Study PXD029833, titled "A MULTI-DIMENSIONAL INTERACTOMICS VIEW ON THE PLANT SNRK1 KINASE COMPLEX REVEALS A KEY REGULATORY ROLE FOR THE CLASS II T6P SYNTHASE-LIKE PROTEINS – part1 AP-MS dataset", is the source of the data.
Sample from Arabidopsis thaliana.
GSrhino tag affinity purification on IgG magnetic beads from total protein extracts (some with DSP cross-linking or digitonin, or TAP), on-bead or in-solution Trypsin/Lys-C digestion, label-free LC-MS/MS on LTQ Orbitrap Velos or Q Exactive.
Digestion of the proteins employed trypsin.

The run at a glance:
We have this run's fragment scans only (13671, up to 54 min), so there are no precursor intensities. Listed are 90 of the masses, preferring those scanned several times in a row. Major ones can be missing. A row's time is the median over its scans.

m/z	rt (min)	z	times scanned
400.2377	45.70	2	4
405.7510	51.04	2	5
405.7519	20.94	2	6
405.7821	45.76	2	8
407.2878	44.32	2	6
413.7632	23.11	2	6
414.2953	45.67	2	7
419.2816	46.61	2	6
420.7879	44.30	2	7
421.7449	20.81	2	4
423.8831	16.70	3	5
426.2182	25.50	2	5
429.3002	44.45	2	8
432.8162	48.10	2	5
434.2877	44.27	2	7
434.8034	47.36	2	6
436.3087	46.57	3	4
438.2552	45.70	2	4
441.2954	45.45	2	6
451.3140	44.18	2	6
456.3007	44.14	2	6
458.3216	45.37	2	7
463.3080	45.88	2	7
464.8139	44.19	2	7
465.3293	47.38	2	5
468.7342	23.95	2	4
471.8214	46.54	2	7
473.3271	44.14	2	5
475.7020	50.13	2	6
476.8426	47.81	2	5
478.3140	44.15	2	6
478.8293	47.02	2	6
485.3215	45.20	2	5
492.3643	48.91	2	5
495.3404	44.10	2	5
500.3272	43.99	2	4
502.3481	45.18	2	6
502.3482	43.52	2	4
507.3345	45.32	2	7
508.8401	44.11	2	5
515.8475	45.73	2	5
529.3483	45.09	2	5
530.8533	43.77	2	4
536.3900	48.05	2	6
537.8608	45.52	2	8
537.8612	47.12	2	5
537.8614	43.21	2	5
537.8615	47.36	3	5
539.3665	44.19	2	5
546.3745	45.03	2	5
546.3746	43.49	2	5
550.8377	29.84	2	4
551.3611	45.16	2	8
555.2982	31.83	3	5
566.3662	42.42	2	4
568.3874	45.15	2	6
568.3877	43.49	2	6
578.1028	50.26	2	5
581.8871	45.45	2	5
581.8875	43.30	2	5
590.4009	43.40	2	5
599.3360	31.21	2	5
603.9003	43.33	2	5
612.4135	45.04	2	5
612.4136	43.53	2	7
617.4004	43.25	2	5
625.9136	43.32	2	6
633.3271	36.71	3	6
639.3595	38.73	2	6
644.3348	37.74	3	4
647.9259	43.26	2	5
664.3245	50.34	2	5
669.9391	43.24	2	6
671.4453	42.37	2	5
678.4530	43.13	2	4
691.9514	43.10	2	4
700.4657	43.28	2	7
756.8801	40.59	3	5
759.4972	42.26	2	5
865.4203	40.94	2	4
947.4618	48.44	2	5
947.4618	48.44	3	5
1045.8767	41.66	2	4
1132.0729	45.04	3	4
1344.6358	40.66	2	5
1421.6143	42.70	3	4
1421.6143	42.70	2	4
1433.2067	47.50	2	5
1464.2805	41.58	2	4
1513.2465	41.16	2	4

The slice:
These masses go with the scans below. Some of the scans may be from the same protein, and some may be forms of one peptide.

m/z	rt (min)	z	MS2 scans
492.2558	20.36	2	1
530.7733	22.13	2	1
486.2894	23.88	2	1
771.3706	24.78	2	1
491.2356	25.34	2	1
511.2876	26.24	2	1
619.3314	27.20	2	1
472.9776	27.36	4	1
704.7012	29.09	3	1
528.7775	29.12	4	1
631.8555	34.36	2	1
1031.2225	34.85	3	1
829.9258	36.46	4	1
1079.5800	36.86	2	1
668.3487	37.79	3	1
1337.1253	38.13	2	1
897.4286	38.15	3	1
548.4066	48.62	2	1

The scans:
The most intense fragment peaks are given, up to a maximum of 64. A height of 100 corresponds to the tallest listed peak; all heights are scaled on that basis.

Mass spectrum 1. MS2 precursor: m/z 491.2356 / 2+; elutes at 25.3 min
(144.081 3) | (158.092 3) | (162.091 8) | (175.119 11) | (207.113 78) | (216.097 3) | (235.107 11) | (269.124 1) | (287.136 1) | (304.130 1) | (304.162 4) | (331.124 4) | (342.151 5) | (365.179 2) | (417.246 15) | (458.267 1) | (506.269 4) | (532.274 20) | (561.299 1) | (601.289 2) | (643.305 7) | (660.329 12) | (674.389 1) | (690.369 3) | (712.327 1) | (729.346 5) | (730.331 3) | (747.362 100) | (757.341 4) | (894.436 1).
Call: SFSQDLER
Chance of being right: 0.99
Next best: none found
Protein: Probable alpha,alpha-trehalose-phosphate synthase [UDP-forming] 10 (TPS10, O80738)
Matched peaks:
(144.081 3) (none) | (158.092 3) (y1-NH3) | (162.091 8) (none) | (175.119 11) (y1) | (207.113 78) (a2) | (216.097 3) (internal SQ) | (235.107 11) (b2) | (269.124 1) (none) | (287.136 1) (y2-NH3) | (304.130 1) (b3-H2O) | (304.162 4) (y2) | (331.124 4) (internal SQD) | (342.151 5) (none) | (365.179 2) (y6-H2O++) | (417.246 15) (y3) | (458.267 1) (none) | (506.269 4) (none) | (532.274 20) (y4) | (561.299 1) (none) | (601.289 2) (none) | (643.305 7) (y5-NH3) | (660.329 12) (y5) | (674.389 1) (none) | (690.369 3) (none) | (712.327 1) (none) | (729.346 5) (y6-H2O) | (730.331 3) (y6-NH3) | (747.362 100) (y6) | (757.341 4) (none) | (894.436 1) (y7).

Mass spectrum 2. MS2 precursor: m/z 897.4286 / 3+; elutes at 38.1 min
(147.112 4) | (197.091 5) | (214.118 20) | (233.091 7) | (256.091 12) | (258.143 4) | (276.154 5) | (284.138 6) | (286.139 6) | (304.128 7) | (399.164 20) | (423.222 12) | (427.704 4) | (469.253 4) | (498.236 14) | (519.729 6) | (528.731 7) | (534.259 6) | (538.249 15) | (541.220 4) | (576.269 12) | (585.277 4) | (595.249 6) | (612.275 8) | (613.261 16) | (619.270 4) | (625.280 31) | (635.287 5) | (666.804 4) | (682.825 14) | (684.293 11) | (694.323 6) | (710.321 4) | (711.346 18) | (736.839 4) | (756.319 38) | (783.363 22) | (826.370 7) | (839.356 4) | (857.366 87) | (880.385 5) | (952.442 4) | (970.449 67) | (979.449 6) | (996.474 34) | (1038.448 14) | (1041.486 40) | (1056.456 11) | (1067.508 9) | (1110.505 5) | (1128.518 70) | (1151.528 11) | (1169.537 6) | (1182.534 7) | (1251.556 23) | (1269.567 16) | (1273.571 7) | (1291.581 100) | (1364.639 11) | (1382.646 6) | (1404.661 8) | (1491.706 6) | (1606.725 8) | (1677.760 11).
Call: VNPW(+15.99)DVDAVADSLYSAITMSDFEK via the M+1 peak
Chance of being right: 0.80
Next best: VNP(+15.99)WDVDAVADSLYSAITMSDFEK via the M+1 peak (0.10)
Positional isomers that this scan does not fully resolve.
Protein: Probable alpha,alpha-trehalose-phosphate synthase [UDP-forming] 10 (TPS10, O80738)
Matched peaks (first sequence):
(147.112 4) (y1) | (197.091 5) (b2-NH3) | (214.118 20) (b2) | (233.091 7) (none) | (256.091 12) (none) | (258.143 4) (y2-H2O) | (276.154 5) (y2) | (284.138 6) (none) | (286.139 6) (internal VDA) | (304.128 7) (none) | (399.164 20) (none) | (423.222 12) (y3) | (427.704 4) (none) | (469.253 4) (none) | (498.236 14) (none) | (519.729 6) (none) | (528.731 7) (none) | (534.259 6) (none) | (538.249 15) (y4) | (541.220 4) (none) | (576.269 12) (none) | (585.277 4) (none) | (595.249 6) (none) | (612.275 8) (none) | (613.261 16) (none) | (619.270 4) (none) | (625.280 31) (y5) | (635.287 5) (none) | (666.804 4) (none) | (682.825 14) (none) | (684.293 11) (none) | (694.323 6) (y12-NH3++) | (710.321 4) (none) | (711.346 18) (none) | (736.839 4) (none) | (756.319 38) (y6) | (783.363 22) (none) | (826.370 7) (none) | (839.356 4) (y7-H2O) | (857.366 87) (y7) | (880.385 5) (none) | (952.442 4) (y8-H2O) | (970.449 67) (y8) | (979.449 6) (none) | (996.474 34) (none) | (1038.448 14) (none) | (1041.486 40) (y9) | (1056.456 11) (none) | (1067.508 9) (none) | (1110.505 5) (y10-H2O) | (1128.518 70) (y10) | (1151.528 11) (none) | (1169.537 6) (none) | (1182.534 7) (none) | (1251.556 23) (none) | (1269.567 16) (none) | (1273.571 7) (y11-H2O) | (1291.581 100) (y11) | (1364.639 11) (none) | (1382.646 6) (none) | (1404.661 8) (y12) | (1491.706 6) (y13) | (1606.725 8) (y14) | (1677.760 11) (y15).

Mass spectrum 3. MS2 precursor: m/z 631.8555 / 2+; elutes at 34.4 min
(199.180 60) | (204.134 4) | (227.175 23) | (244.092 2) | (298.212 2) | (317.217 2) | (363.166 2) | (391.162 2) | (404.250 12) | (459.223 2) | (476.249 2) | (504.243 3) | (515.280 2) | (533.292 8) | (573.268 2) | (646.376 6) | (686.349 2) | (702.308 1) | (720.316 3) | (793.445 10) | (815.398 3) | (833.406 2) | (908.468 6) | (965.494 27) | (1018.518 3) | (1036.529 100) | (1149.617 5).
Call: LIAGDFLESLGK
Chance of being right: 0.99
Next best: none found
Protein: G patch domain-containing protein TGH (TGH, Q8GXN9)
Matched peaks:
(199.180 60) (a2) | (204.134 4) (y2) | (227.175 23) (b2) | (244.092 2) (internal AGD) | (298.212 2) (b3) | (317.217 2) (y3) | (363.166 2) (none) | (391.162 2) (internal AGDF) | (404.250 12) (y4) | (459.223 2) (none) | (476.249 2) (none) | (504.243 3) (none) | (515.280 2) (y5-H2O) | (533.292 8) (y5) | (573.268 2) (none) | (646.376 6) (y6) | (686.349 2) (none) | (702.308 1) (none) | (720.316 3) (none) | (793.445 10) (y7) | (815.398 3) (none) | (833.406 2) (none) | (908.468 6) (y8) | (965.494 27) (y9) | (1018.518 3) (y10-H2O) | (1036.529 100) (y10) | (1149.617 5) (y11).

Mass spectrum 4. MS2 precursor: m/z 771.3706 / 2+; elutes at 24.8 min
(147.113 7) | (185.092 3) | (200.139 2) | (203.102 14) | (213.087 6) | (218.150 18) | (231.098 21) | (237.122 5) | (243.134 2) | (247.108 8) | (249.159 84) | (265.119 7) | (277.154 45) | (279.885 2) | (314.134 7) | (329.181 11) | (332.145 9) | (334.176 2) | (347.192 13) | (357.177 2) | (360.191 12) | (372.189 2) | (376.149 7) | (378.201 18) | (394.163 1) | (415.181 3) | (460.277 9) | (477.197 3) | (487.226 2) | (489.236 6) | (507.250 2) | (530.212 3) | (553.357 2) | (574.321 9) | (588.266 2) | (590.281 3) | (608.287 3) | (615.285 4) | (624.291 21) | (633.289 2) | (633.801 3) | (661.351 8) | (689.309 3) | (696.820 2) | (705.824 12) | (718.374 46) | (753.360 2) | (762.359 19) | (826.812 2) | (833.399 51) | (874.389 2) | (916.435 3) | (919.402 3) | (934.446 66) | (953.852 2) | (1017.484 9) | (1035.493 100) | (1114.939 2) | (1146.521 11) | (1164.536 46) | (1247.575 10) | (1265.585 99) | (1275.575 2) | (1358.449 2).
Call: LYTETTDGSNIEAK
Chance of being right: 0.99
Next best: none found
Protein: Probable alpha,alpha-trehalose-phosphate synthase [UDP-forming] 10 (TPS10, O80738)
Matched peaks:
(147.113 7) (y1) | (185.092 3) (internal TT-H2O) | (200.139 2) (y2-H2O) | (203.102 14) (internal TT) | (213.087 6) (internal TE-H2O) | (218.150 18) (y2) | (231.098 21) (internal TE) | (237.122 5) (internal YT-CO) | (243.134 2) (internal IE) | (247.108 8) (internal YT-H2O) | (249.159 84) (a2) | (265.119 7) (internal YT) | (277.154 45) (b2) | (279.885 2) (none) | (314.134 7) (internal TET-H2O) | (329.181 11) (y3-H2O) | (332.145 9) (internal TET) | (334.176 2) (none) | (347.192 13) (y3) | (357.177 2) (internal NIE) | (360.191 12) (b3-H2O) | (372.189 2) (internal GSNI) | (376.149 7) (internal YTE-H2O) | (378.201 18) (b3) | (394.163 1) (internal YTE) | (415.181 3) (none) | (460.277 9) (y4) | (477.197 3) (none) | (487.226 2) (none) | (489.236 6) (b4-H2O) | (507.250 2) (none) | (530.212 3) (none) | (553.357 2) (none) | (574.321 9) (y5) | (588.266 2) (none) | (590.281 3) (b5-H2O) | (608.287 3) (b5) | (615.285 4) (none) | (624.291 21) (y12-H2O++) | (633.289 2) (none) | (633.801 3) (none) | (661.351 8) (y6) | (689.309 3) (none) | (696.820 2) (none) | (705.824 12) (y13-H2O++) | (718.374 46) (y7) | (753.360 2) (none) | (762.359 19) (parent-H2O++) | (826.812 2) (none) | (833.399 51) (y8) | (874.389 2) (none) | (916.435 3) (y9-H2O) | (919.402 3) (none) | (934.446 66) (y9) | (953.852 2) (none) | (1017.484 9) (y10-H2O) | (1035.493 100) (y10) | (1114.939 2) (none) | (1146.521 11) (y11-H2O) | (1164.536 46) (y11) | (1247.575 10) (y12-H2O) | (1265.585 99) (y12) | (1275.575 2) (none) | (1358.449 2) (none).

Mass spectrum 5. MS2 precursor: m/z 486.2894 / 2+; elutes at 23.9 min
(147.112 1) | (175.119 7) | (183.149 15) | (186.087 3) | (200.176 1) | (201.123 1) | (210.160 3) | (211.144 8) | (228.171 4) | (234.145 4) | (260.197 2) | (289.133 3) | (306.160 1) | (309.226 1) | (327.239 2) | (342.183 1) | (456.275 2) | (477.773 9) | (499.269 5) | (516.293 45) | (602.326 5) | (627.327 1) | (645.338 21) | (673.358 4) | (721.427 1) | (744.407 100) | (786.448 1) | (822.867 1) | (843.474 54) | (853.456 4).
Call: KVVEPIMR
Chance of being right: 0.99
Next best: none found
Protein: Probable alpha,alpha-trehalose-phosphate synthase [UDP-forming] 10 (TPS10, O80738)
Matched peaks:
(147.112 1) (none) | (175.119 7) (y1) | (183.149 15) (none) | (186.087 3) (none) | (200.176 1) (a2) | (201.123 1) (none) | (210.160 3) (b2-H2O) | (211.144 8) (b2-NH3) | (228.171 4) (b2) | (234.145 4) (none) | (260.197 2) (none) | (289.133 3) (y2-NH3) | (306.160 1) (y2) | (309.226 1) (b3-H2O) | (327.239 2) (b3) | (342.183 1) (internal PIM) | (456.275 2) (none) | (477.773 9) (parent-NH3++) | (499.269 5) (y4-NH3) | (516.293 45) (y4) | (602.326 5) (none) | (627.327 1) (y5-H2O) | (645.338 21) (y5) | (673.358 4) (none) | (721.427 1) (none) | (744.407 100) (y6) | (786.448 1) (none) | (822.867 1) (none) | (843.474 54) (y7) | (853.456 4) (none).

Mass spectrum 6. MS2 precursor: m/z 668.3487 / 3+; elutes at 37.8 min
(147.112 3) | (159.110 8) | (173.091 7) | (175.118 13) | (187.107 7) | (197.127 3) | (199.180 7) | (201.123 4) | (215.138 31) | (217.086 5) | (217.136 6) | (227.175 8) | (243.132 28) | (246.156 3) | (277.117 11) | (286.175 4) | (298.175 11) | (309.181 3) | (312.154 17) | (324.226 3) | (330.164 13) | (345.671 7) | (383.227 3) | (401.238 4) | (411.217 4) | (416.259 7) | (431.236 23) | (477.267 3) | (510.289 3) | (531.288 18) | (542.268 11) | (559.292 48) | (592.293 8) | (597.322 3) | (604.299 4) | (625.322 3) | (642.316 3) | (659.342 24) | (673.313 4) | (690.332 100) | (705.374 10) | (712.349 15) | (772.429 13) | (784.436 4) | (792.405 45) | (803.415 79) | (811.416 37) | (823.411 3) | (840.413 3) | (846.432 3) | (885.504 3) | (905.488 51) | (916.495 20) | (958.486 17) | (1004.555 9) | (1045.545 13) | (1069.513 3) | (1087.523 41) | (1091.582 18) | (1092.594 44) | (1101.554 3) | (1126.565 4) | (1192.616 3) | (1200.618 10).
Call: SPLIADDVFEIIMQNAAR
Chance of being right: 0.98
Next best: none found
Protein: Ribonucleoside-diphosphate reductase large subunit (RNR1, Q9SJ20)
Matched peaks:
(147.112 3) (none) | (159.110 8) (none) | (173.091 7) (none) | (175.118 13) (y1) | (187.107 7) (none) | (197.127 3) (none) | (199.180 7) (internal LI-CO) | (201.123 4) (none) | (215.138 31) (none) | (217.086 5) (none) | (217.136 6) (none) | (227.175 8) (internal LI) | (243.132 28) (none) | (246.156 3) (y2) | (277.117 11) (internal FE) | (286.175 4) (none) | (298.175 11) (b3) | (309.181 3) (none) | (312.154 17) (none) | (324.226 3) (internal PLI) | (330.164 13) (none) | (345.671 7) (y6++) | (383.227 3) (none) | (401.238 4) (none) | (411.217 4) (none) | (416.259 7) (none) | (431.236 23) (y4) | (477.267 3) (none) | (510.289 3) (internal PLIAD) | (531.288 18) (none) | (542.268 11) (y5-NH3) | (559.292 48) (y5) | (592.293 8) (none) | (597.322 3) (b6) | (604.299 4) (none) | (625.322 3) (none) | (642.316 3) (none) | (659.342 24) (none) | (673.313 4) (y6-NH3) | (690.332 100) (y6) | (705.374 10) (none) | (712.349 15) (b7) | (772.429 13) (none) | (784.436 4) (none) | (792.405 45) (none) | (803.415 79) (y7) | (811.416 37) (b8) | (823.411 3) (none) | (840.413 3) (none) | (846.432 3) (none) | (885.504 3) (none) | (905.488 51) (none) | (916.495 20) (y8) | (958.486 17) (b9) | (1004.555 9) (none) | (1045.545 13) (y9) | (1069.513 3) (b10-H2O) | (1087.523 41) (b10) | (1091.582 18) (none) | (1092.594 44) (none) | (1101.554 3) (none) | (1126.565 4) (none) | (1192.616 3) (y10) | (1200.618 10) (b11).
Likely also present: LESVLSLDSTAAK (2+, m/z 667.37): 147.112 -> y1; 243.132 -> b2; 330.164 -> b3; 477.267 -> y5; 592.293 -> y6; 705.374 -> y7; 792.405 -> y8; 905.488 -> y9; 1004.555 -> y10

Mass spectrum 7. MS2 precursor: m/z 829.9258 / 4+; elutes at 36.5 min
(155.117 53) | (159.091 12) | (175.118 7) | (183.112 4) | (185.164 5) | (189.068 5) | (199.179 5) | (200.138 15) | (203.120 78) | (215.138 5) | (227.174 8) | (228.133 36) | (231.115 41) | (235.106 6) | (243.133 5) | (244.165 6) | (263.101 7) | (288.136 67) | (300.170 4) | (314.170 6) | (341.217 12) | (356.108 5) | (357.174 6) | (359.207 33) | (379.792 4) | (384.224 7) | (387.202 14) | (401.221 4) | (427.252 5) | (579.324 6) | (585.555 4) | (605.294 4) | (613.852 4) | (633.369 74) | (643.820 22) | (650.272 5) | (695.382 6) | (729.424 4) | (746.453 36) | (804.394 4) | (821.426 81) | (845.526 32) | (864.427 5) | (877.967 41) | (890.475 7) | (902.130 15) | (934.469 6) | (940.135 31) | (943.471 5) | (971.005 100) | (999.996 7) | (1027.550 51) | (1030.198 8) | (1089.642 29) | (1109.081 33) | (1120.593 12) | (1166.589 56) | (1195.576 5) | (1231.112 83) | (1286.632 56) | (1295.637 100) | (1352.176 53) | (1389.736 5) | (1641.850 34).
Call: VMGVINLEEDYIWIHDYHLMVLPTFLR
Chance of being right: 0.99
Next best: none found
Protein: Probable alpha,alpha-trehalose-phosphate synthase [UDP-forming] 10 (TPS10, O80738)
Matched peaks:
(155.117 53) (none) | (159.091 12) (W immonium) | (175.118 7) (y1) | (183.112 4) (none) | (185.164 5) (none) | (189.068 5) (internal MG) | (199.179 5) (none) | (200.138 15) (internal IN-CO) | (203.120 78) (a2) | (215.138 5) (internal LE-CO) | (227.174 8) (none) | (228.133 36) (internal IN) | (231.115 41) (b2) | (235.106 6) (none) | (243.133 5) (internal LE) | (244.165 6) (none) | (263.101 7) (none) | (288.136 67) (b3) | (300.170 4) (internal IW) | (314.170 6) (none) | (341.217 12) (internal INL) | (356.108 5) (none) | (357.174 6) (internal NLE) | (359.207 33) (a4) | (379.792 4) (none) | (384.224 7) (internal GVIN) | (387.202 14) (b4) | (401.221 4) (internal MGVI) | (427.252 5) (none) | (579.324 6) (none) | (585.555 4) (none) | (605.294 4) (none) | (613.852 4) (y10++) | (633.369 74) (y5) | (643.820 22) (none) | (650.272 5) (none) | (695.382 6) (y11++) | (729.424 4) (y6-NH3) | (746.453 36) (y6) | (804.394 4) (none) | (821.426 81) (y13++) | (845.526 32) (y7) | (864.427 5) (none) | (877.967 41) (y14++) | (890.475 7) (none) | (902.130 15) (none) | (934.469 6) (none) | (940.135 31) (none) | (943.471 5) (none) | (971.005 100) (y15++) | (999.996 7) (none) | (1027.550 51) (y16++) | (1030.198 8) (none) | (1089.642 29) (y9) | (1109.081 33) (y17++) | (1120.593 12) (none) | (1166.589 56) (y18++) | (1195.576 5) (none) | (1231.112 83) (y19++) | (1286.632 56) (y20-H2O++) | (1295.637 100) (y20++) | (1352.176 53) (y21++) | (1389.736 5) (none) | (1641.850 34) (y13).

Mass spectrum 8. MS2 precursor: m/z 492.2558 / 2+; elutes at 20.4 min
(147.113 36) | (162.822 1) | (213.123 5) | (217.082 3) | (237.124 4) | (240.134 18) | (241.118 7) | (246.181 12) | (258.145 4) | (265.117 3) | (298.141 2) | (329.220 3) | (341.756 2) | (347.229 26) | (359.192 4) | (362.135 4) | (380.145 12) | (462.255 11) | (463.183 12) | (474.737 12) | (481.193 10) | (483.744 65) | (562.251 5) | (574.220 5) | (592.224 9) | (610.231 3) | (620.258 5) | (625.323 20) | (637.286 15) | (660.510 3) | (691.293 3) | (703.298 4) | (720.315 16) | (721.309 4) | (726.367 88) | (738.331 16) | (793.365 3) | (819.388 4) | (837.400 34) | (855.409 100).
Call: KETYDTVK
Chance of being right: 0.99
Next best: none found
Protein: Probable alpha,alpha-trehalose-phosphate synthase [UDP-forming] 10 (TPS10, O80738)
Matched peaks:
(147.113 36) (y1) | (162.822 1) (none) | (213.123 5) (none) | (217.082 3) (internal DT) | (237.124 4) (internal TY-CO) | (240.134 18) (b2-H2O) | (241.118 7) (b2-NH3) | (246.181 12) (y2) | (258.145 4) (b2) | (265.117 3) (internal TY) | (298.141 2) (none) | (329.220 3) (y3-H2O) | (341.756 2) (none) | (347.229 26) (y3) | (359.192 4) (b3) | (362.135 4) (internal TYD-H2O) | (380.145 12) (internal TYD) | (462.255 11) (y4) | (463.183 12) (none) | (474.737 12) (none) | (481.193 10) (internal TYDT) | (483.744 65) (parent-NH3++) | (562.251 5) (none) | (574.220 5) (none) | (592.224 9) (none) | (610.231 3) (none) | (620.258 5) (b5-NH3) | (625.323 20) (y5) | (637.286 15) (b5) | (660.510 3) (none) | (691.293 3) (none) | (703.298 4) (none) | (720.315 16) (b6-H2O) | (721.309 4) (b6-NH3) | (726.367 88) (y6) | (738.331 16) (b6) | (793.365 3) (none) | (819.388 4) (b7-H2O) | (837.400 34) (b7) | (855.409 100) (y7).

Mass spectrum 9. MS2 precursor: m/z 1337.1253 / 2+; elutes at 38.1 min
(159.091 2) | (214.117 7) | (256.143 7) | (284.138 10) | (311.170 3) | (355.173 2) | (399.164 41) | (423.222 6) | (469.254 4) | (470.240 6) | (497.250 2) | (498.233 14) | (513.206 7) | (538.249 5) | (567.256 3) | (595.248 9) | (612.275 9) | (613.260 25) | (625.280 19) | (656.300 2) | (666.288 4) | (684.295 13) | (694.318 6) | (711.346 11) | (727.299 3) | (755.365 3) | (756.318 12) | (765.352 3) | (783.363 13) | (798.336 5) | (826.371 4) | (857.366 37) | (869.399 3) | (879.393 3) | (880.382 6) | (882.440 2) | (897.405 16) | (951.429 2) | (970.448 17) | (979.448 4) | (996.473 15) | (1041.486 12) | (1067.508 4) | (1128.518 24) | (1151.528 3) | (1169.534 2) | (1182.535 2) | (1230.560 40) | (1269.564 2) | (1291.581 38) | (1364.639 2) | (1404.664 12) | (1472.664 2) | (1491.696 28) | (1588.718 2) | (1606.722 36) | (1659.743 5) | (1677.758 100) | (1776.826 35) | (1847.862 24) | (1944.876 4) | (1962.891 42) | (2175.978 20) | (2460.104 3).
Call: VNPWDVDAVADSLYSAITMSDFEK
Chance of being right: 0.50
Next best: VNPWDVDAVADSIYSAITMSDFEK (0.50)
The sequence fits with Ile and with Leu.
Protein: Probable alpha,alpha-trehalose-phosphate synthase [UDP-forming] 10 (TPS10, O80738)
Matched peaks (first sequence):
(159.091 2) (W immonium) | (214.117 7) (b2) | (256.143 7) (internal PW-CO) | (284.138 10) (internal PW) | (311.170 3) (b3) | (355.173 2) (none) | (399.164 41) (internal PWD) | (423.222 6) (y3) | (469.254 4) (a4) | (470.240 6) (none) | (497.250 2) (b4) | (498.233 14) (internal PWDV) | (513.206 7) (internal NPWD) | (538.249 5) (y4) | (567.256 3) (none) | (595.248 9) (b5-NH3) | (612.275 9) (b5) | (613.260 25) (internal PWDVD) | (625.280 19) (y5) | (656.300 2) (none) | (666.288 4) (none) | (684.295 13) (internal PWDVDA) | (694.318 6) (b6-NH3) | (711.346 11) (b6) | (727.299 3) (none) | (755.365 3) (none) | (756.318 12) (y6) | (765.352 3) (none) | (783.363 13) (none) | (798.336 5) (none) | (826.371 4) (b7) | (857.366 37) (y7) | (869.399 3) (none) | (879.393 3) (b8-H2O) | (880.382 6) (b8-NH3) | (882.440 2) (none) | (897.405 16) (b8) | (951.429 2) (none) | (970.448 17) (y8) | (979.448 4) (b9-NH3) | (996.473 15) (b9) | (1041.486 12) (y9) | (1067.508 4) (b10) | (1128.518 24) (y10) | (1151.528 3) (none) | (1169.534 2) (none) | (1182.535 2) (b11) | (1230.560 40) (y22++) | (1269.564 2) (b12) | (1291.581 38) (y11) | (1364.639 2) (b13-H2O) | (1404.664 12) (y12) | (1472.664 2) (none) | (1491.696 28) (y13) | (1588.718 2) (y14-H2O) | (1606.722 36) (y14) | (1659.743 5) (y15-H2O) | (1677.758 100) (y15) | (1776.826 35) (y16) | (1847.862 24) (y17) | (1944.876 4) (y18-H2O) | (1962.891 42) (y18) | (2175.978 20) (none) | (2460.104 3) (y22).

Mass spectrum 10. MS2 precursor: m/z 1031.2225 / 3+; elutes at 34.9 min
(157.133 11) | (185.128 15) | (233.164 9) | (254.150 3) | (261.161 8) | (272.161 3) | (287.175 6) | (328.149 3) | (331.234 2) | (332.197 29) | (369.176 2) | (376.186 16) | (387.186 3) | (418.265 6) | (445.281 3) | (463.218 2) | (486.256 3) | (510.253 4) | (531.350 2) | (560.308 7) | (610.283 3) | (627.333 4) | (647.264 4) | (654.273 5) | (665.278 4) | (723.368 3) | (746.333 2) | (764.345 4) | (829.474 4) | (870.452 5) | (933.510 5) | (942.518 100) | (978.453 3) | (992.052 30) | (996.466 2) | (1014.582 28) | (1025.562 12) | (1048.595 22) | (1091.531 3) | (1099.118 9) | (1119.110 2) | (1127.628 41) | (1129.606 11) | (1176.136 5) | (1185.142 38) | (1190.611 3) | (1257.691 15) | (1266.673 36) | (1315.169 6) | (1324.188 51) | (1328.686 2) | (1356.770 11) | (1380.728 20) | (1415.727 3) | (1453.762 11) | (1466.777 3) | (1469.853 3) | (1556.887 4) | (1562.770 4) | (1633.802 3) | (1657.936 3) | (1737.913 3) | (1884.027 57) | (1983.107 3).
Call: AIFLDYDGTLVPETSIVKDPSAEVISALK
Chance of being right: 0.99
Next best: none found
Protein: Probable alpha,alpha-trehalose-phosphate synthase [UDP-forming] 10 (TPS10, O80738)
Matched peaks:
(157.133 11) (a2) | (185.128 15) (b2) | (233.164 9) (internal IF-CO) | (254.150 3) (internal GTL-H2O) | (261.161 8) (internal IF) | (272.161 3) (internal GTL) | (287.175 6) (none) | (328.149 3) (internal PET) | (331.234 2) (y3) | (332.197 29) (b3) | (369.176 2) (none) | (376.186 16) (internal FLD) | (387.186 3) (internal DGTL) | (418.265 6) (y4) | (445.281 3) (b4) | (463.218 2) (none) | (486.256 3) (none) | (510.253 4) (none) | (531.350 2) (y5) | (560.308 7) (b5) | (610.283 3) (none) | (627.333 4) (internal PETSIV) | (647.264 4) (none) | (654.273 5) (none) | (665.278 4) (none) | (723.368 3) (b6) | (746.333 2) (none) | (764.345 4) (none) | (829.474 4) (y16++) | (870.452 5) (none) | (933.510 5) (y18-H2O++) | (942.518 100) (y18++) | (978.453 3) (b9-H2O) | (992.052 30) (y19++) | (996.466 2) (b9) | (1014.582 28) (y10) | (1025.562 12) (none) | (1048.595 22) (y20++) | (1091.531 3) (b10-H2O) | (1099.118 9) (y21++) | (1119.110 2) (y22-NH3++) | (1127.628 41) (y22++) | (1129.606 11) (y11) | (1176.136 5) (y23-H2O++) | (1185.142 38) (y23++) | (1190.611 3) (b11-H2O) | (1257.691 15) (none) | (1266.673 36) (y24++) | (1315.169 6) (none) | (1324.188 51) (y25++) | (1328.686 2) (b25-H2O++) | (1356.770 11) (y13) | (1380.728 20) (y26++) | (1415.727 3) (none) | (1453.762 11) (none) | (1466.777 3) (none) | (1469.853 3) (y14) | (1556.887 4) (y15) | (1562.770 4) (none) | (1633.802 3) (none) | (1657.936 3) (y16) | (1737.913 3) (none) | (1884.027 57) (y18) | (1983.107 3) (y19).

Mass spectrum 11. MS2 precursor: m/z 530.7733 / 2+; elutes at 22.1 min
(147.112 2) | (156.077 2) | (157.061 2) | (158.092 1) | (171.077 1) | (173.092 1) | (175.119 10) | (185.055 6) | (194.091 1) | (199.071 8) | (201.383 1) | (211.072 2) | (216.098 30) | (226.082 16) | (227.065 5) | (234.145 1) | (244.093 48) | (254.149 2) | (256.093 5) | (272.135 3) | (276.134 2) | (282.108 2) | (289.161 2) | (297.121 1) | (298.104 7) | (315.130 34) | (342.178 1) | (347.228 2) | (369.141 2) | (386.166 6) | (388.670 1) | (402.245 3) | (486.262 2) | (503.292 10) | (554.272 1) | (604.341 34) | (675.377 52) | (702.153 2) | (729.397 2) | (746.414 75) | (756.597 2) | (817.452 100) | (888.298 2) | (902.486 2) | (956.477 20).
Call: NEAAATTLNR
Chance of being right: 0.99
Next best: none found
Protein: G patch domain-containing protein TGH (TGH, Q8GXN9)
Matched peaks:
(147.112 2) (none) | (156.077 2) (none) | (157.061 2) (none) | (158.092 1) (y1-NH3) | (171.077 1) (none) | (173.092 1) (internal AT) | (175.119 10) (y1) | (185.055 6) (none) | (194.091 1) (none) | (199.071 8) (none) | (201.383 1) (none) | (211.072 2) (none) | (216.098 30) (a2) | (226.082 16) (b2-H2O) | (227.065 5) (b2-NH3) | (234.145 1) (none) | (244.093 48) (b2) | (254.149 2) (none) | (256.093 5) (none) | (272.135 3) (y2-NH3) | (276.134 2) (none) | (282.108 2) (none) | (289.161 2) (y2) | (297.121 1) (b3-H2O) | (298.104 7) (b3-NH3) | (315.130 34) (b3) | (342.178 1) (none) | (347.228 2) (none) | (369.141 2) (b4-NH3) | (386.166 6) (b4) | (388.670 1) (none) | (402.245 3) (y3) | (486.262 2) (y4-NH3) | (503.292 10) (y4) | (554.272 1) (none) | (604.341 34) (y5) | (675.377 52) (y6) | (702.153 2) (none) | (729.397 2) (none) | (746.414 75) (y7) | (756.597 2) (none) | (817.452 100) (y8) | (888.298 2) (none) | (902.486 2) (none) | (956.477 20) (none).

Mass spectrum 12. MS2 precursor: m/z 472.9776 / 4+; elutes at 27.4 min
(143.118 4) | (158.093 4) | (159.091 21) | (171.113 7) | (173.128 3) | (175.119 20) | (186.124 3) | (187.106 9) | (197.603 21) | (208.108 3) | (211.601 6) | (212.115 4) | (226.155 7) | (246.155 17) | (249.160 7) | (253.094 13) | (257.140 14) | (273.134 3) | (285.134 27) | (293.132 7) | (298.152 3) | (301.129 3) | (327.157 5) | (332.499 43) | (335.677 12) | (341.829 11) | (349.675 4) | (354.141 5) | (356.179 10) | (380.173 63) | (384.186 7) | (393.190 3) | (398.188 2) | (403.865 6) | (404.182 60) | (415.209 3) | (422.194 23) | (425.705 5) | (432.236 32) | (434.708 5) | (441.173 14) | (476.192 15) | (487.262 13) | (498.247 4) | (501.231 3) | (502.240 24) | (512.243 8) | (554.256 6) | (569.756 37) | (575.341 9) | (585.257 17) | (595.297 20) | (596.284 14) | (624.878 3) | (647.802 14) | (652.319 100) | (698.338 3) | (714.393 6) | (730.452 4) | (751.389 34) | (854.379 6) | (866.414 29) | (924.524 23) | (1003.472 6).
Call: HFHYISTHDVGYWAR
Chance of being right: 0.99
Next best: none found
Protein: Probable alpha,alpha-trehalose-phosphate synthase [UDP-forming] 10 (TPS10, O80738)
Matched peaks:
(143.118 4) (none) | (158.093 4) (y1-NH3) | (159.091 21) (W immonium) | (171.113 7) (none) | (173.128 3) (none) | (175.119 20) (y1) | (186.124 3) (none) | (187.106 9) (none) | (197.603 21) (none) | (208.108 3) (y3-NH3++) | (211.601 6) (b3++) | (212.115 4) (none) | (226.155 7) (none) | (246.155 17) (y2) | (249.160 7) (none) | (253.094 13) (internal HD) | (257.140 14) (a2) | (273.134 3) (internal HY-CO) | (285.134 27) (b2) | (293.132 7) (b4++) | (298.152 3) (y4++) | (301.129 3) (internal HY) | (327.157 5) (none) | (332.499 43) (none) | (335.677 12) (none) | (341.829 11) (b8+++) | (349.675 4) (b5++) | (354.141 5) (internal THD) | (356.179 10) (none) | (380.173 63) (b9+++) | (384.186 7) (b6-H2O++) | (393.190 3) (b6++) | (398.188 2) (none) | (403.865 6) (none) | (404.182 60) (b3-H2O) | (415.209 3) (y3-NH3) | (422.194 23) (b3) | (425.705 5) (none) | (432.236 32) (y3) | (434.708 5) (b7-H2O++) | (441.173 14) (internal STHD) | (476.192 15) (none) | (487.262 13) (none) | (498.247 4) (none) | (501.231 3) (none) | (502.240 24) (y8++) | (512.243 8) (b8++) | (554.256 6) (none) | (569.756 37) (b9++) | (575.341 9) (none) | (585.257 17) (b4) | (595.297 20) (y4) | (596.284 14) (y10++) | (624.878 3) (none) | (647.802 14) (b11++) | (652.319 100) (y5) | (698.338 3) (b5) | (714.393 6) (none) | (730.452 4) (none) | (751.389 34) (y6) | (854.379 6) (none) | (866.414 29) (y7) | (924.524 23) (none) | (1003.472 6) (y8).

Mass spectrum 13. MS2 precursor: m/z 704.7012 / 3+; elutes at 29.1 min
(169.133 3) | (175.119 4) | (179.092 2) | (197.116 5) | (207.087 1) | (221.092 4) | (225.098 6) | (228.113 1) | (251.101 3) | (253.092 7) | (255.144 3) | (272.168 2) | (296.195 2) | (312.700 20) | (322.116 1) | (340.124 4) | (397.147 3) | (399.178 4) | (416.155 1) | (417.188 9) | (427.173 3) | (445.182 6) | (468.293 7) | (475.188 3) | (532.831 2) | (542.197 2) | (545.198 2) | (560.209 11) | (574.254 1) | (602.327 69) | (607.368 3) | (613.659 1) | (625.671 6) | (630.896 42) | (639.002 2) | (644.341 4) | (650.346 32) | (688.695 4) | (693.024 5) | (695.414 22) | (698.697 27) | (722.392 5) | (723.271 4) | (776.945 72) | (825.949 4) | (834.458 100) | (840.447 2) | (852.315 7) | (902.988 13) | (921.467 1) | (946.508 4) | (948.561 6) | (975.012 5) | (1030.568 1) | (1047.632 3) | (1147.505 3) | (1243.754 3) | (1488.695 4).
Call: YGSHDYEPVVLIDRPVPR
Chance of being right: 0.99
Next best: none found
Protein: Probable alpha,alpha-trehalose-phosphate synthase [UDP-forming] 10 (TPS10, O80738)
Matched peaks:
(169.133 3) (none) | (175.119 4) (y1) | (179.092 2) (none) | (197.116 5) (none) | (207.087 1) (internal SH-H2O) | (221.092 4) (b2) | (225.098 6) (internal SH) | (228.113 1) (none) | (251.101 3) (none) | (253.092 7) (internal HD) | (255.144 3) (y2-NH3) | (272.168 2) (none) | (296.195 2) (internal PVV) | (312.700 20) (y5++) | (322.116 1) (internal SHD-H2O) | (340.124 4) (internal SHD) | (397.147 3) (internal GSHD) | (399.178 4) (none) | (416.155 1) (internal HDY) | (417.188 9) (a4) | (427.173 3) (b4-H2O) | (445.182 6) (b4) | (468.293 7) (y4) | (475.188 3) (b8++) | (532.831 2) (y9++) | (542.197 2) (b5-H2O) | (545.198 2) (internal HDYE) | (560.209 11) (b5) | (574.254 1) (b10++) | (602.327 69) (y15+++) | (607.368 3) (y5-NH3) | (613.659 1) (none) | (625.671 6) (none) | (630.896 42) (y11++) | (639.002 2) (none) | (644.341 4) (none) | (650.346 32) (y17+++) | (688.695 4) (none) | (693.024 5) (none) | (695.414 22) (y12++) | (698.697 27) (parent-H2O+++) | (722.392 5) (y6-NH3) | (723.271 4) (b6) | (776.945 72) (y13++) | (825.949 4) (y14-NH3++) | (834.458 100) (y14++) | (840.447 2) (none) | (852.315 7) (b7) | (902.988 13) (y15++) | (921.467 1) (none) | (946.508 4) (y16++) | (948.561 6) (y8-NH3) | (975.012 5) (y17++) | (1030.568 1) (none) | (1047.632 3) (y9-NH3) | (1147.505 3) (b10) | (1243.754 3) (y11-NH3) | (1488.695 4) (b13).

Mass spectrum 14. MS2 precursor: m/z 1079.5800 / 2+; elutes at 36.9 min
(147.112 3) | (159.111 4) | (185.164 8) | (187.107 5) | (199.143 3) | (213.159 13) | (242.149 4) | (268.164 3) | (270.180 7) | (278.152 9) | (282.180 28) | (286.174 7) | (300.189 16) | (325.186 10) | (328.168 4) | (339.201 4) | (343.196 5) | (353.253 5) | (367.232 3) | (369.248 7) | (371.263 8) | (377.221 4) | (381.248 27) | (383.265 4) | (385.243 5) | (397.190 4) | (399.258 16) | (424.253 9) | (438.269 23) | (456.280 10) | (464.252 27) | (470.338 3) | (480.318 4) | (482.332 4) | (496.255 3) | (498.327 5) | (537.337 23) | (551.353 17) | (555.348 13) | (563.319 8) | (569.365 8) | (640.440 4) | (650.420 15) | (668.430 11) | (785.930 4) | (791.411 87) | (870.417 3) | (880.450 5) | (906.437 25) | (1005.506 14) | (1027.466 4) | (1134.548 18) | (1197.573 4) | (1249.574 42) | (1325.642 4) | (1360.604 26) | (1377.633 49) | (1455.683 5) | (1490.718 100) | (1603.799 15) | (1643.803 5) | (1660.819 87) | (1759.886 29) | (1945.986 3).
Call: VLSVVGILQDEVDPMVSVMK
Chance of being right: 0.99
Next best: none found
Protein: 26S proteasome regulatory subunit 4 homolog A (RPT2A, Q9SZD4) (or a close relative)
Matched peaks:
(147.112 3) (y1) | (159.111 4) (internal SV-CO) | (185.164 8) (a2) | (187.107 5) (internal SV) | (199.143 3) (internal VV) | (213.159 13) (b2) | (242.149 4) (internal LQ) | (268.164 3) (internal SVV-H2O) | (270.180 7) (internal VGI) | (278.152 9) (y2) | (282.180 28) (b3-H2O) | (286.174 7) (internal SVV) | (300.189 16) (b3) | (325.186 10) (none) | (328.168 4) (internal PMV) | (339.201 4) (none) | (343.196 5) (internal SVVG) | (353.253 5) (none) | (367.232 3) (none) | (369.248 7) (internal VVGI) | (371.263 8) (a4) | (377.221 4) (y3) | (381.248 27) (b4-H2O) | (383.265 4) (internal VGIL) | (385.243 5) (none) | (397.190 4) (none) | (399.258 16) (b4) | (424.253 9) (none) | (438.269 23) (none) | (456.280 10) (none) | (464.252 27) (y4) | (470.338 3) (none) | (480.318 4) (b5-H2O) | (482.332 4) (none) | (496.255 3) (none) | (498.327 5) (b5) | (537.337 23) (b6-H2O) | (551.353 17) (none) | (555.348 13) (b6) | (563.319 8) (y5) | (569.365 8) (none) | (640.440 4) (a7) | (650.420 15) (b7-H2O) | (668.430 11) (b7) | (785.930 4) (none) | (791.411 87) (y7) | (870.417 3) (none) | (880.450 5) (y16++) | (906.437 25) (y8) | (1005.506 14) (y9) | (1027.466 4) (none) | (1134.548 18) (y10) | (1197.573 4) (none) | (1249.574 42) (y11) | (1325.642 4) (none) | (1360.604 26) (y12-NH3) | (1377.633 49) (y12) | (1455.683 5) (none) | (1490.718 100) (y13) | (1603.799 15) (y14) | (1643.803 5) (y15-NH3) | (1660.819 87) (y15) | (1759.886 29) (y16) | (1945.986 3) (y18).

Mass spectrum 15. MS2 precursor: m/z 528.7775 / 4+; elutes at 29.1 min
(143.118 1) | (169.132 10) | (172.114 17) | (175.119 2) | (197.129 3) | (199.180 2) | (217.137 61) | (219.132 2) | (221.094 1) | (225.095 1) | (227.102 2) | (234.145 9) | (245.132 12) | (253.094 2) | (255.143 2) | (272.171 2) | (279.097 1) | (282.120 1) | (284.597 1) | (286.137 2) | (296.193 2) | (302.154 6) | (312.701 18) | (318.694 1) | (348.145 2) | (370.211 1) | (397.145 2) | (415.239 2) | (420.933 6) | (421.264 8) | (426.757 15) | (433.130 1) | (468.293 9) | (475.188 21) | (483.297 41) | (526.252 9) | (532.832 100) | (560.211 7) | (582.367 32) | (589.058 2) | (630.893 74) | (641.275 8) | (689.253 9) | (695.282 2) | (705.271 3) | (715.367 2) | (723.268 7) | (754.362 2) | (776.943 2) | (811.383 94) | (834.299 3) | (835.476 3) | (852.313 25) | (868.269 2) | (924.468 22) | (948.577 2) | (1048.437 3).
Same neutral mass as scan 13, in a different charge state and at about the same time. Shared peaks include that scan's b7, b8++, y1, y4, y5++, y9++, y11++ and y13++.
Call: YGSHDYEPVVLIDRPVPR
Chance of being right: 0.99
Next best: none found
Protein: Probable alpha,alpha-trehalose-phosphate synthase [UDP-forming] 10 (TPS10, O80738)
Matched peaks:
(143.118 1) (none) | (169.132 10) (internal PV-CO) | (172.114 17) (none) | (175.119 2) (y1) | (197.129 3) (internal PV) | (199.180 2) (none) | (217.137 61) (none) | (219.132 2) (none) | (221.094 1) (b2) | (225.095 1) (none) | (227.102 2) (internal EP) | (234.145 9) (none) | (245.132 12) (none) | (253.094 2) (internal HD) | (255.143 2) (y2-NH3) | (272.171 2) (y2) | (279.097 1) (internal DY) | (282.120 1) (internal GSH) | (284.597 1) (none) | (286.137 2) (none) | (296.193 2) (none) | (302.154 6) (none) | (312.701 18) (y5++) | (318.694 1) (none) | (348.145 2) (none) | (370.211 1) (y6++) | (397.145 2) (internal GSHD) | (415.239 2) (none) | (420.933 6) (y11+++) | (421.264 8) (y11+++ isotope) | (426.757 15) (y7++) | (433.130 1) (none) | (468.293 9) (y4) | (475.188 21) (b8++) | (483.297 41) (y8++) | (526.252 9) (none) | (532.832 100) (y9++) | (560.211 7) (b5) | (582.367 32) (y10++) | (589.058 2) (none) | (630.893 74) (y11++) | (641.275 8) (none) | (689.253 9) (none) | (695.282 2) (a6) | (705.271 3) (b6-H2O) | (715.367 2) (none) | (723.268 7) (b6) | (754.362 2) (none) | (776.943 2) (y13++) | (811.383 94) (none) | (834.299 3) (b7-H2O) | (835.476 3) (y7-NH3) | (852.313 25) (b7) | (868.269 2) (none) | (924.468 22) (none) | (948.577 2) (none) | (1048.437 3) (b9).
Likely also present: MLGLDYESK (2+, m/z 528.26): 234.145 -> y2; 245.132 -> b2; 302.154 -> b3; 415.239 -> b4; 526.252 -> y4; 641.275 -> y5; 754.362 -> y6; 811.383 -> y7; 924.468 -> y8

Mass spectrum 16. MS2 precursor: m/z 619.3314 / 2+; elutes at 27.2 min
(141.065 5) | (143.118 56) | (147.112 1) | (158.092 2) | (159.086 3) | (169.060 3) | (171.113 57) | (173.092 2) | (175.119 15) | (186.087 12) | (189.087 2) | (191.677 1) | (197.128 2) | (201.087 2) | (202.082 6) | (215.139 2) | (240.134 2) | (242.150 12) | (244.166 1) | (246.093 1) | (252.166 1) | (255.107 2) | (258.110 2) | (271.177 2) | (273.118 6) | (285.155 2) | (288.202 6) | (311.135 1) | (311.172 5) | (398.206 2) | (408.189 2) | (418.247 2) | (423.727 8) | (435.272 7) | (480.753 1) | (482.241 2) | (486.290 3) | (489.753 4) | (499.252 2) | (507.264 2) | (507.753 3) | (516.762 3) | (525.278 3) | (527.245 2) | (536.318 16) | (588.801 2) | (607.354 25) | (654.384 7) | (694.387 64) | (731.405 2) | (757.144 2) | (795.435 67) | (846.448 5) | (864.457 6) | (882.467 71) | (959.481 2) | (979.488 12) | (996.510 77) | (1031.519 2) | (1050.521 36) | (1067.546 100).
Call: AVANSTSATFLR
Chance of being right: 0.99
Next best: none found
Protein: 26S proteasome regulatory subunit 4 homolog A (RPT2A, Q9SZD4) (or a close relative)
Matched peaks:
(141.065 5) (none) | (143.118 56) (a2) | (147.112 1) (none) | (158.092 2) (y1-NH3) | (159.086 3) (none) | (169.060 3) (none) | (171.113 57) (b2) | (173.092 2) (internal AT) | (175.119 15) (y1) | (186.087 12) (internal AN) | (189.087 2) (internal ST) | (191.677 1) (none) | (197.128 2) (none) | (201.087 2) (none) | (202.082 6) (internal NS) | (215.139 2) (none) | (240.134 2) (none) | (242.150 12) (b3) | (244.166 1) (none) | (246.093 1) (none) | (252.166 1) (none) | (255.107 2) (internal ANS-H2O) | (258.110 2) (none) | (271.177 2) (y2-NH3) | (273.118 6) (internal ANS) | (285.155 2) (internal VAN) | (288.202 6) (y2) | (311.135 1) (none) | (311.172 5) (none) | (398.206 2) (none) | (408.189 2) (none) | (418.247 2) (y3-NH3) | (423.727 8) (none) | (435.272 7) (y3) | (480.753 1) (none) | (482.241 2) (none) | (486.290 3) (none) | (489.753 4) (y9-H2O++) | (499.252 2) (none) | (507.264 2) (none) | (507.753 3) (none) | (516.762 3) (none) | (525.278 3) (none) | (527.245 2) (b6-NH3) | (536.318 16) (y4) | (588.801 2) (none) | (607.354 25) (y5) | (654.384 7) (none) | (694.387 64) (y6) | (731.405 2) (none) | (757.144 2) (none) | (795.435 67) (y7) | (846.448 5) (none) | (864.457 6) (y8-H2O) | (882.467 71) (y8) | (959.481 2) (none) | (979.488 12) (y9-NH3) | (996.510 77) (y9) | (1031.519 2) (none) | (1050.521 36) (y10-NH3) | (1067.546 100) (y10).

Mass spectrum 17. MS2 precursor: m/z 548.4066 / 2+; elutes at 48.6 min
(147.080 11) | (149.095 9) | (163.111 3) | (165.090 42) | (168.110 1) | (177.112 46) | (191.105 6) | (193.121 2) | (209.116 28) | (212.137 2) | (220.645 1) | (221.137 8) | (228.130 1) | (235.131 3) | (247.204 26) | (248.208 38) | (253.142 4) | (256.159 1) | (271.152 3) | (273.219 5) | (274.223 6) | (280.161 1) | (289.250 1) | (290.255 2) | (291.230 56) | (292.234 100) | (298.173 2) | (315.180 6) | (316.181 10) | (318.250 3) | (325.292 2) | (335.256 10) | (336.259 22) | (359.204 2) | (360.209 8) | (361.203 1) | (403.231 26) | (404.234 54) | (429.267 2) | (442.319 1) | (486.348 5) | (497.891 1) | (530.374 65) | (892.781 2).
Call: not identified

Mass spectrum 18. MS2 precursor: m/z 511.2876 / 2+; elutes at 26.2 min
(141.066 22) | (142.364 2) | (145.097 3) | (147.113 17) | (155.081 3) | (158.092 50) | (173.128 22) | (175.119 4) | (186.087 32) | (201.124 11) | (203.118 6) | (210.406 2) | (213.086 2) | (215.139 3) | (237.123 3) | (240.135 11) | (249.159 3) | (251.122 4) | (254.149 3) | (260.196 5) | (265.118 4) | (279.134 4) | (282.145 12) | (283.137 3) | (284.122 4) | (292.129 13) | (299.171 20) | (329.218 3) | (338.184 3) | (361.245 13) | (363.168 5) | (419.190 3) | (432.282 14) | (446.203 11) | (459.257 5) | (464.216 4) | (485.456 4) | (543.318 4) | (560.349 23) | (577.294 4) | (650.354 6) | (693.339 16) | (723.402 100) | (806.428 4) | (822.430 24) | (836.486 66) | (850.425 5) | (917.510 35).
Call: NALYQATIK
Chance of being right: 0.99
Next best: none found
Protein: 26S proteasome non-ATPase regulatory subunit 6 homolog (RPN7, Q93Y35)
Matched peaks:
(141.066 22) (none) | (142.364 2) (none) | (145.097 3) (none) | (147.113 17) (y1) | (155.081 3) (none) | (158.092 50) (a2) | (173.128 22) (none) | (175.119 4) (none) | (186.087 32) (b2) | (201.124 11) (none) | (203.118 6) (none) | (210.406 2) (none) | (213.086 2) (none) | (215.139 3) (internal TI) | (237.123 3) (none) | (240.135 11) (none) | (249.159 3) (none) | (251.122 4) (none) | (254.149 3) (none) | (260.196 5) (y2) | (265.118 4) (none) | (279.134 4) (none) | (282.145 12) (b3-NH3) | (283.137 3) (none) | (284.122 4) (none) | (292.129 13) (internal YQ) | (299.171 20) (b3) | (329.218 3) (none) | (338.184 3) (none) | (361.245 13) (y3) | (363.168 5) (internal YQA) | (419.190 3) (none) | (432.282 14) (y4) | (446.203 11) (none) | (459.257 5) (none) | (464.216 4) (internal YQAT) | (485.456 4) (none) | (543.318 4) (y5-NH3) | (560.349 23) (none) | (577.294 4) (none) | (650.354 6) (none) | (693.339 16) (none) | (723.402 100) (y6) | (806.428 4) (none) | (822.430 24) (none) | (836.486 66) (y7) | (850.425 5) (none) | (917.510 35) (none).

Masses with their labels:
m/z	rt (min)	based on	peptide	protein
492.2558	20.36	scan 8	KETYDTVK	TPS10
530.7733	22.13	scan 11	NEAAATTLNR	TGH
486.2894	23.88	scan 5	KVVEPIMR	TPS10
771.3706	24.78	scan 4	LYTETTDGSNIEAK	TPS10
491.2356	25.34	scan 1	SFSQDLER	TPS10
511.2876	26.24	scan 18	NALYQATIK	RPN7
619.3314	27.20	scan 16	AVANSTSATFLR	RPT2A (or a close relative)
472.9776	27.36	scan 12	HFHYISTHDVGYWAR	TPS10
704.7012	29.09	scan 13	YGSHDYEPVVLIDRPVPR	TPS10
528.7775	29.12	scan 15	YGSHDYEPVVLIDRPVPR	TPS10
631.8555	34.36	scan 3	LIAGDFLESLGK	TGH
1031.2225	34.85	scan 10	AIFLDYDGTLVPETSIVKDPSAEVISALK	TPS10
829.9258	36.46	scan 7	VMGVINLEEDYIWIHDYHLMVLPTFLR	TPS10
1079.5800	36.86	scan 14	VLSVVGILQDEVDPMVSVMK	RPT2A (or a close relative)
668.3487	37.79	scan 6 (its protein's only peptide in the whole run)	SPLIADDVFEIIMQNAAR	RNR1 (rests on one peptide)
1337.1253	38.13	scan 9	VNPWDVDAVADSLYSAITMSDFEK (I or L uncertain)	TPS10
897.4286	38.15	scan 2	VNPW(+15.99)DVDAVADSLYSAITMSDFEK via the M+1 peak (site uncertain)	TPS10
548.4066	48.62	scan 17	unassigned	-

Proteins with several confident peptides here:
- Scans 1, 2, 4, 5, 7, 8, 9, 10, 12, 13 and 15: 9 peptides of Probable alpha,alpha-trehalose-phosphate synthase [UDP-forming] 10 (TPS10, O80738). These scans cover residues 191-217, 391-398, 404-421, 494-517, 524-546, 593-621 and 683-704 of its 861 residues.
- Scans 3 and 11: 2 peptides of G patch domain-containing protein TGH (TGH, Q8GXN9). These scans cover residues 748-769 of its 930 residues.
- Scans 14 and 16: 2 peptides of 26S proteasome regulatory subunit 4 homolog A (RPT2A, Q9SZD4). These scans cover residues 159-178 and 241-252 of its 443 residues. Each could also come from a close relative.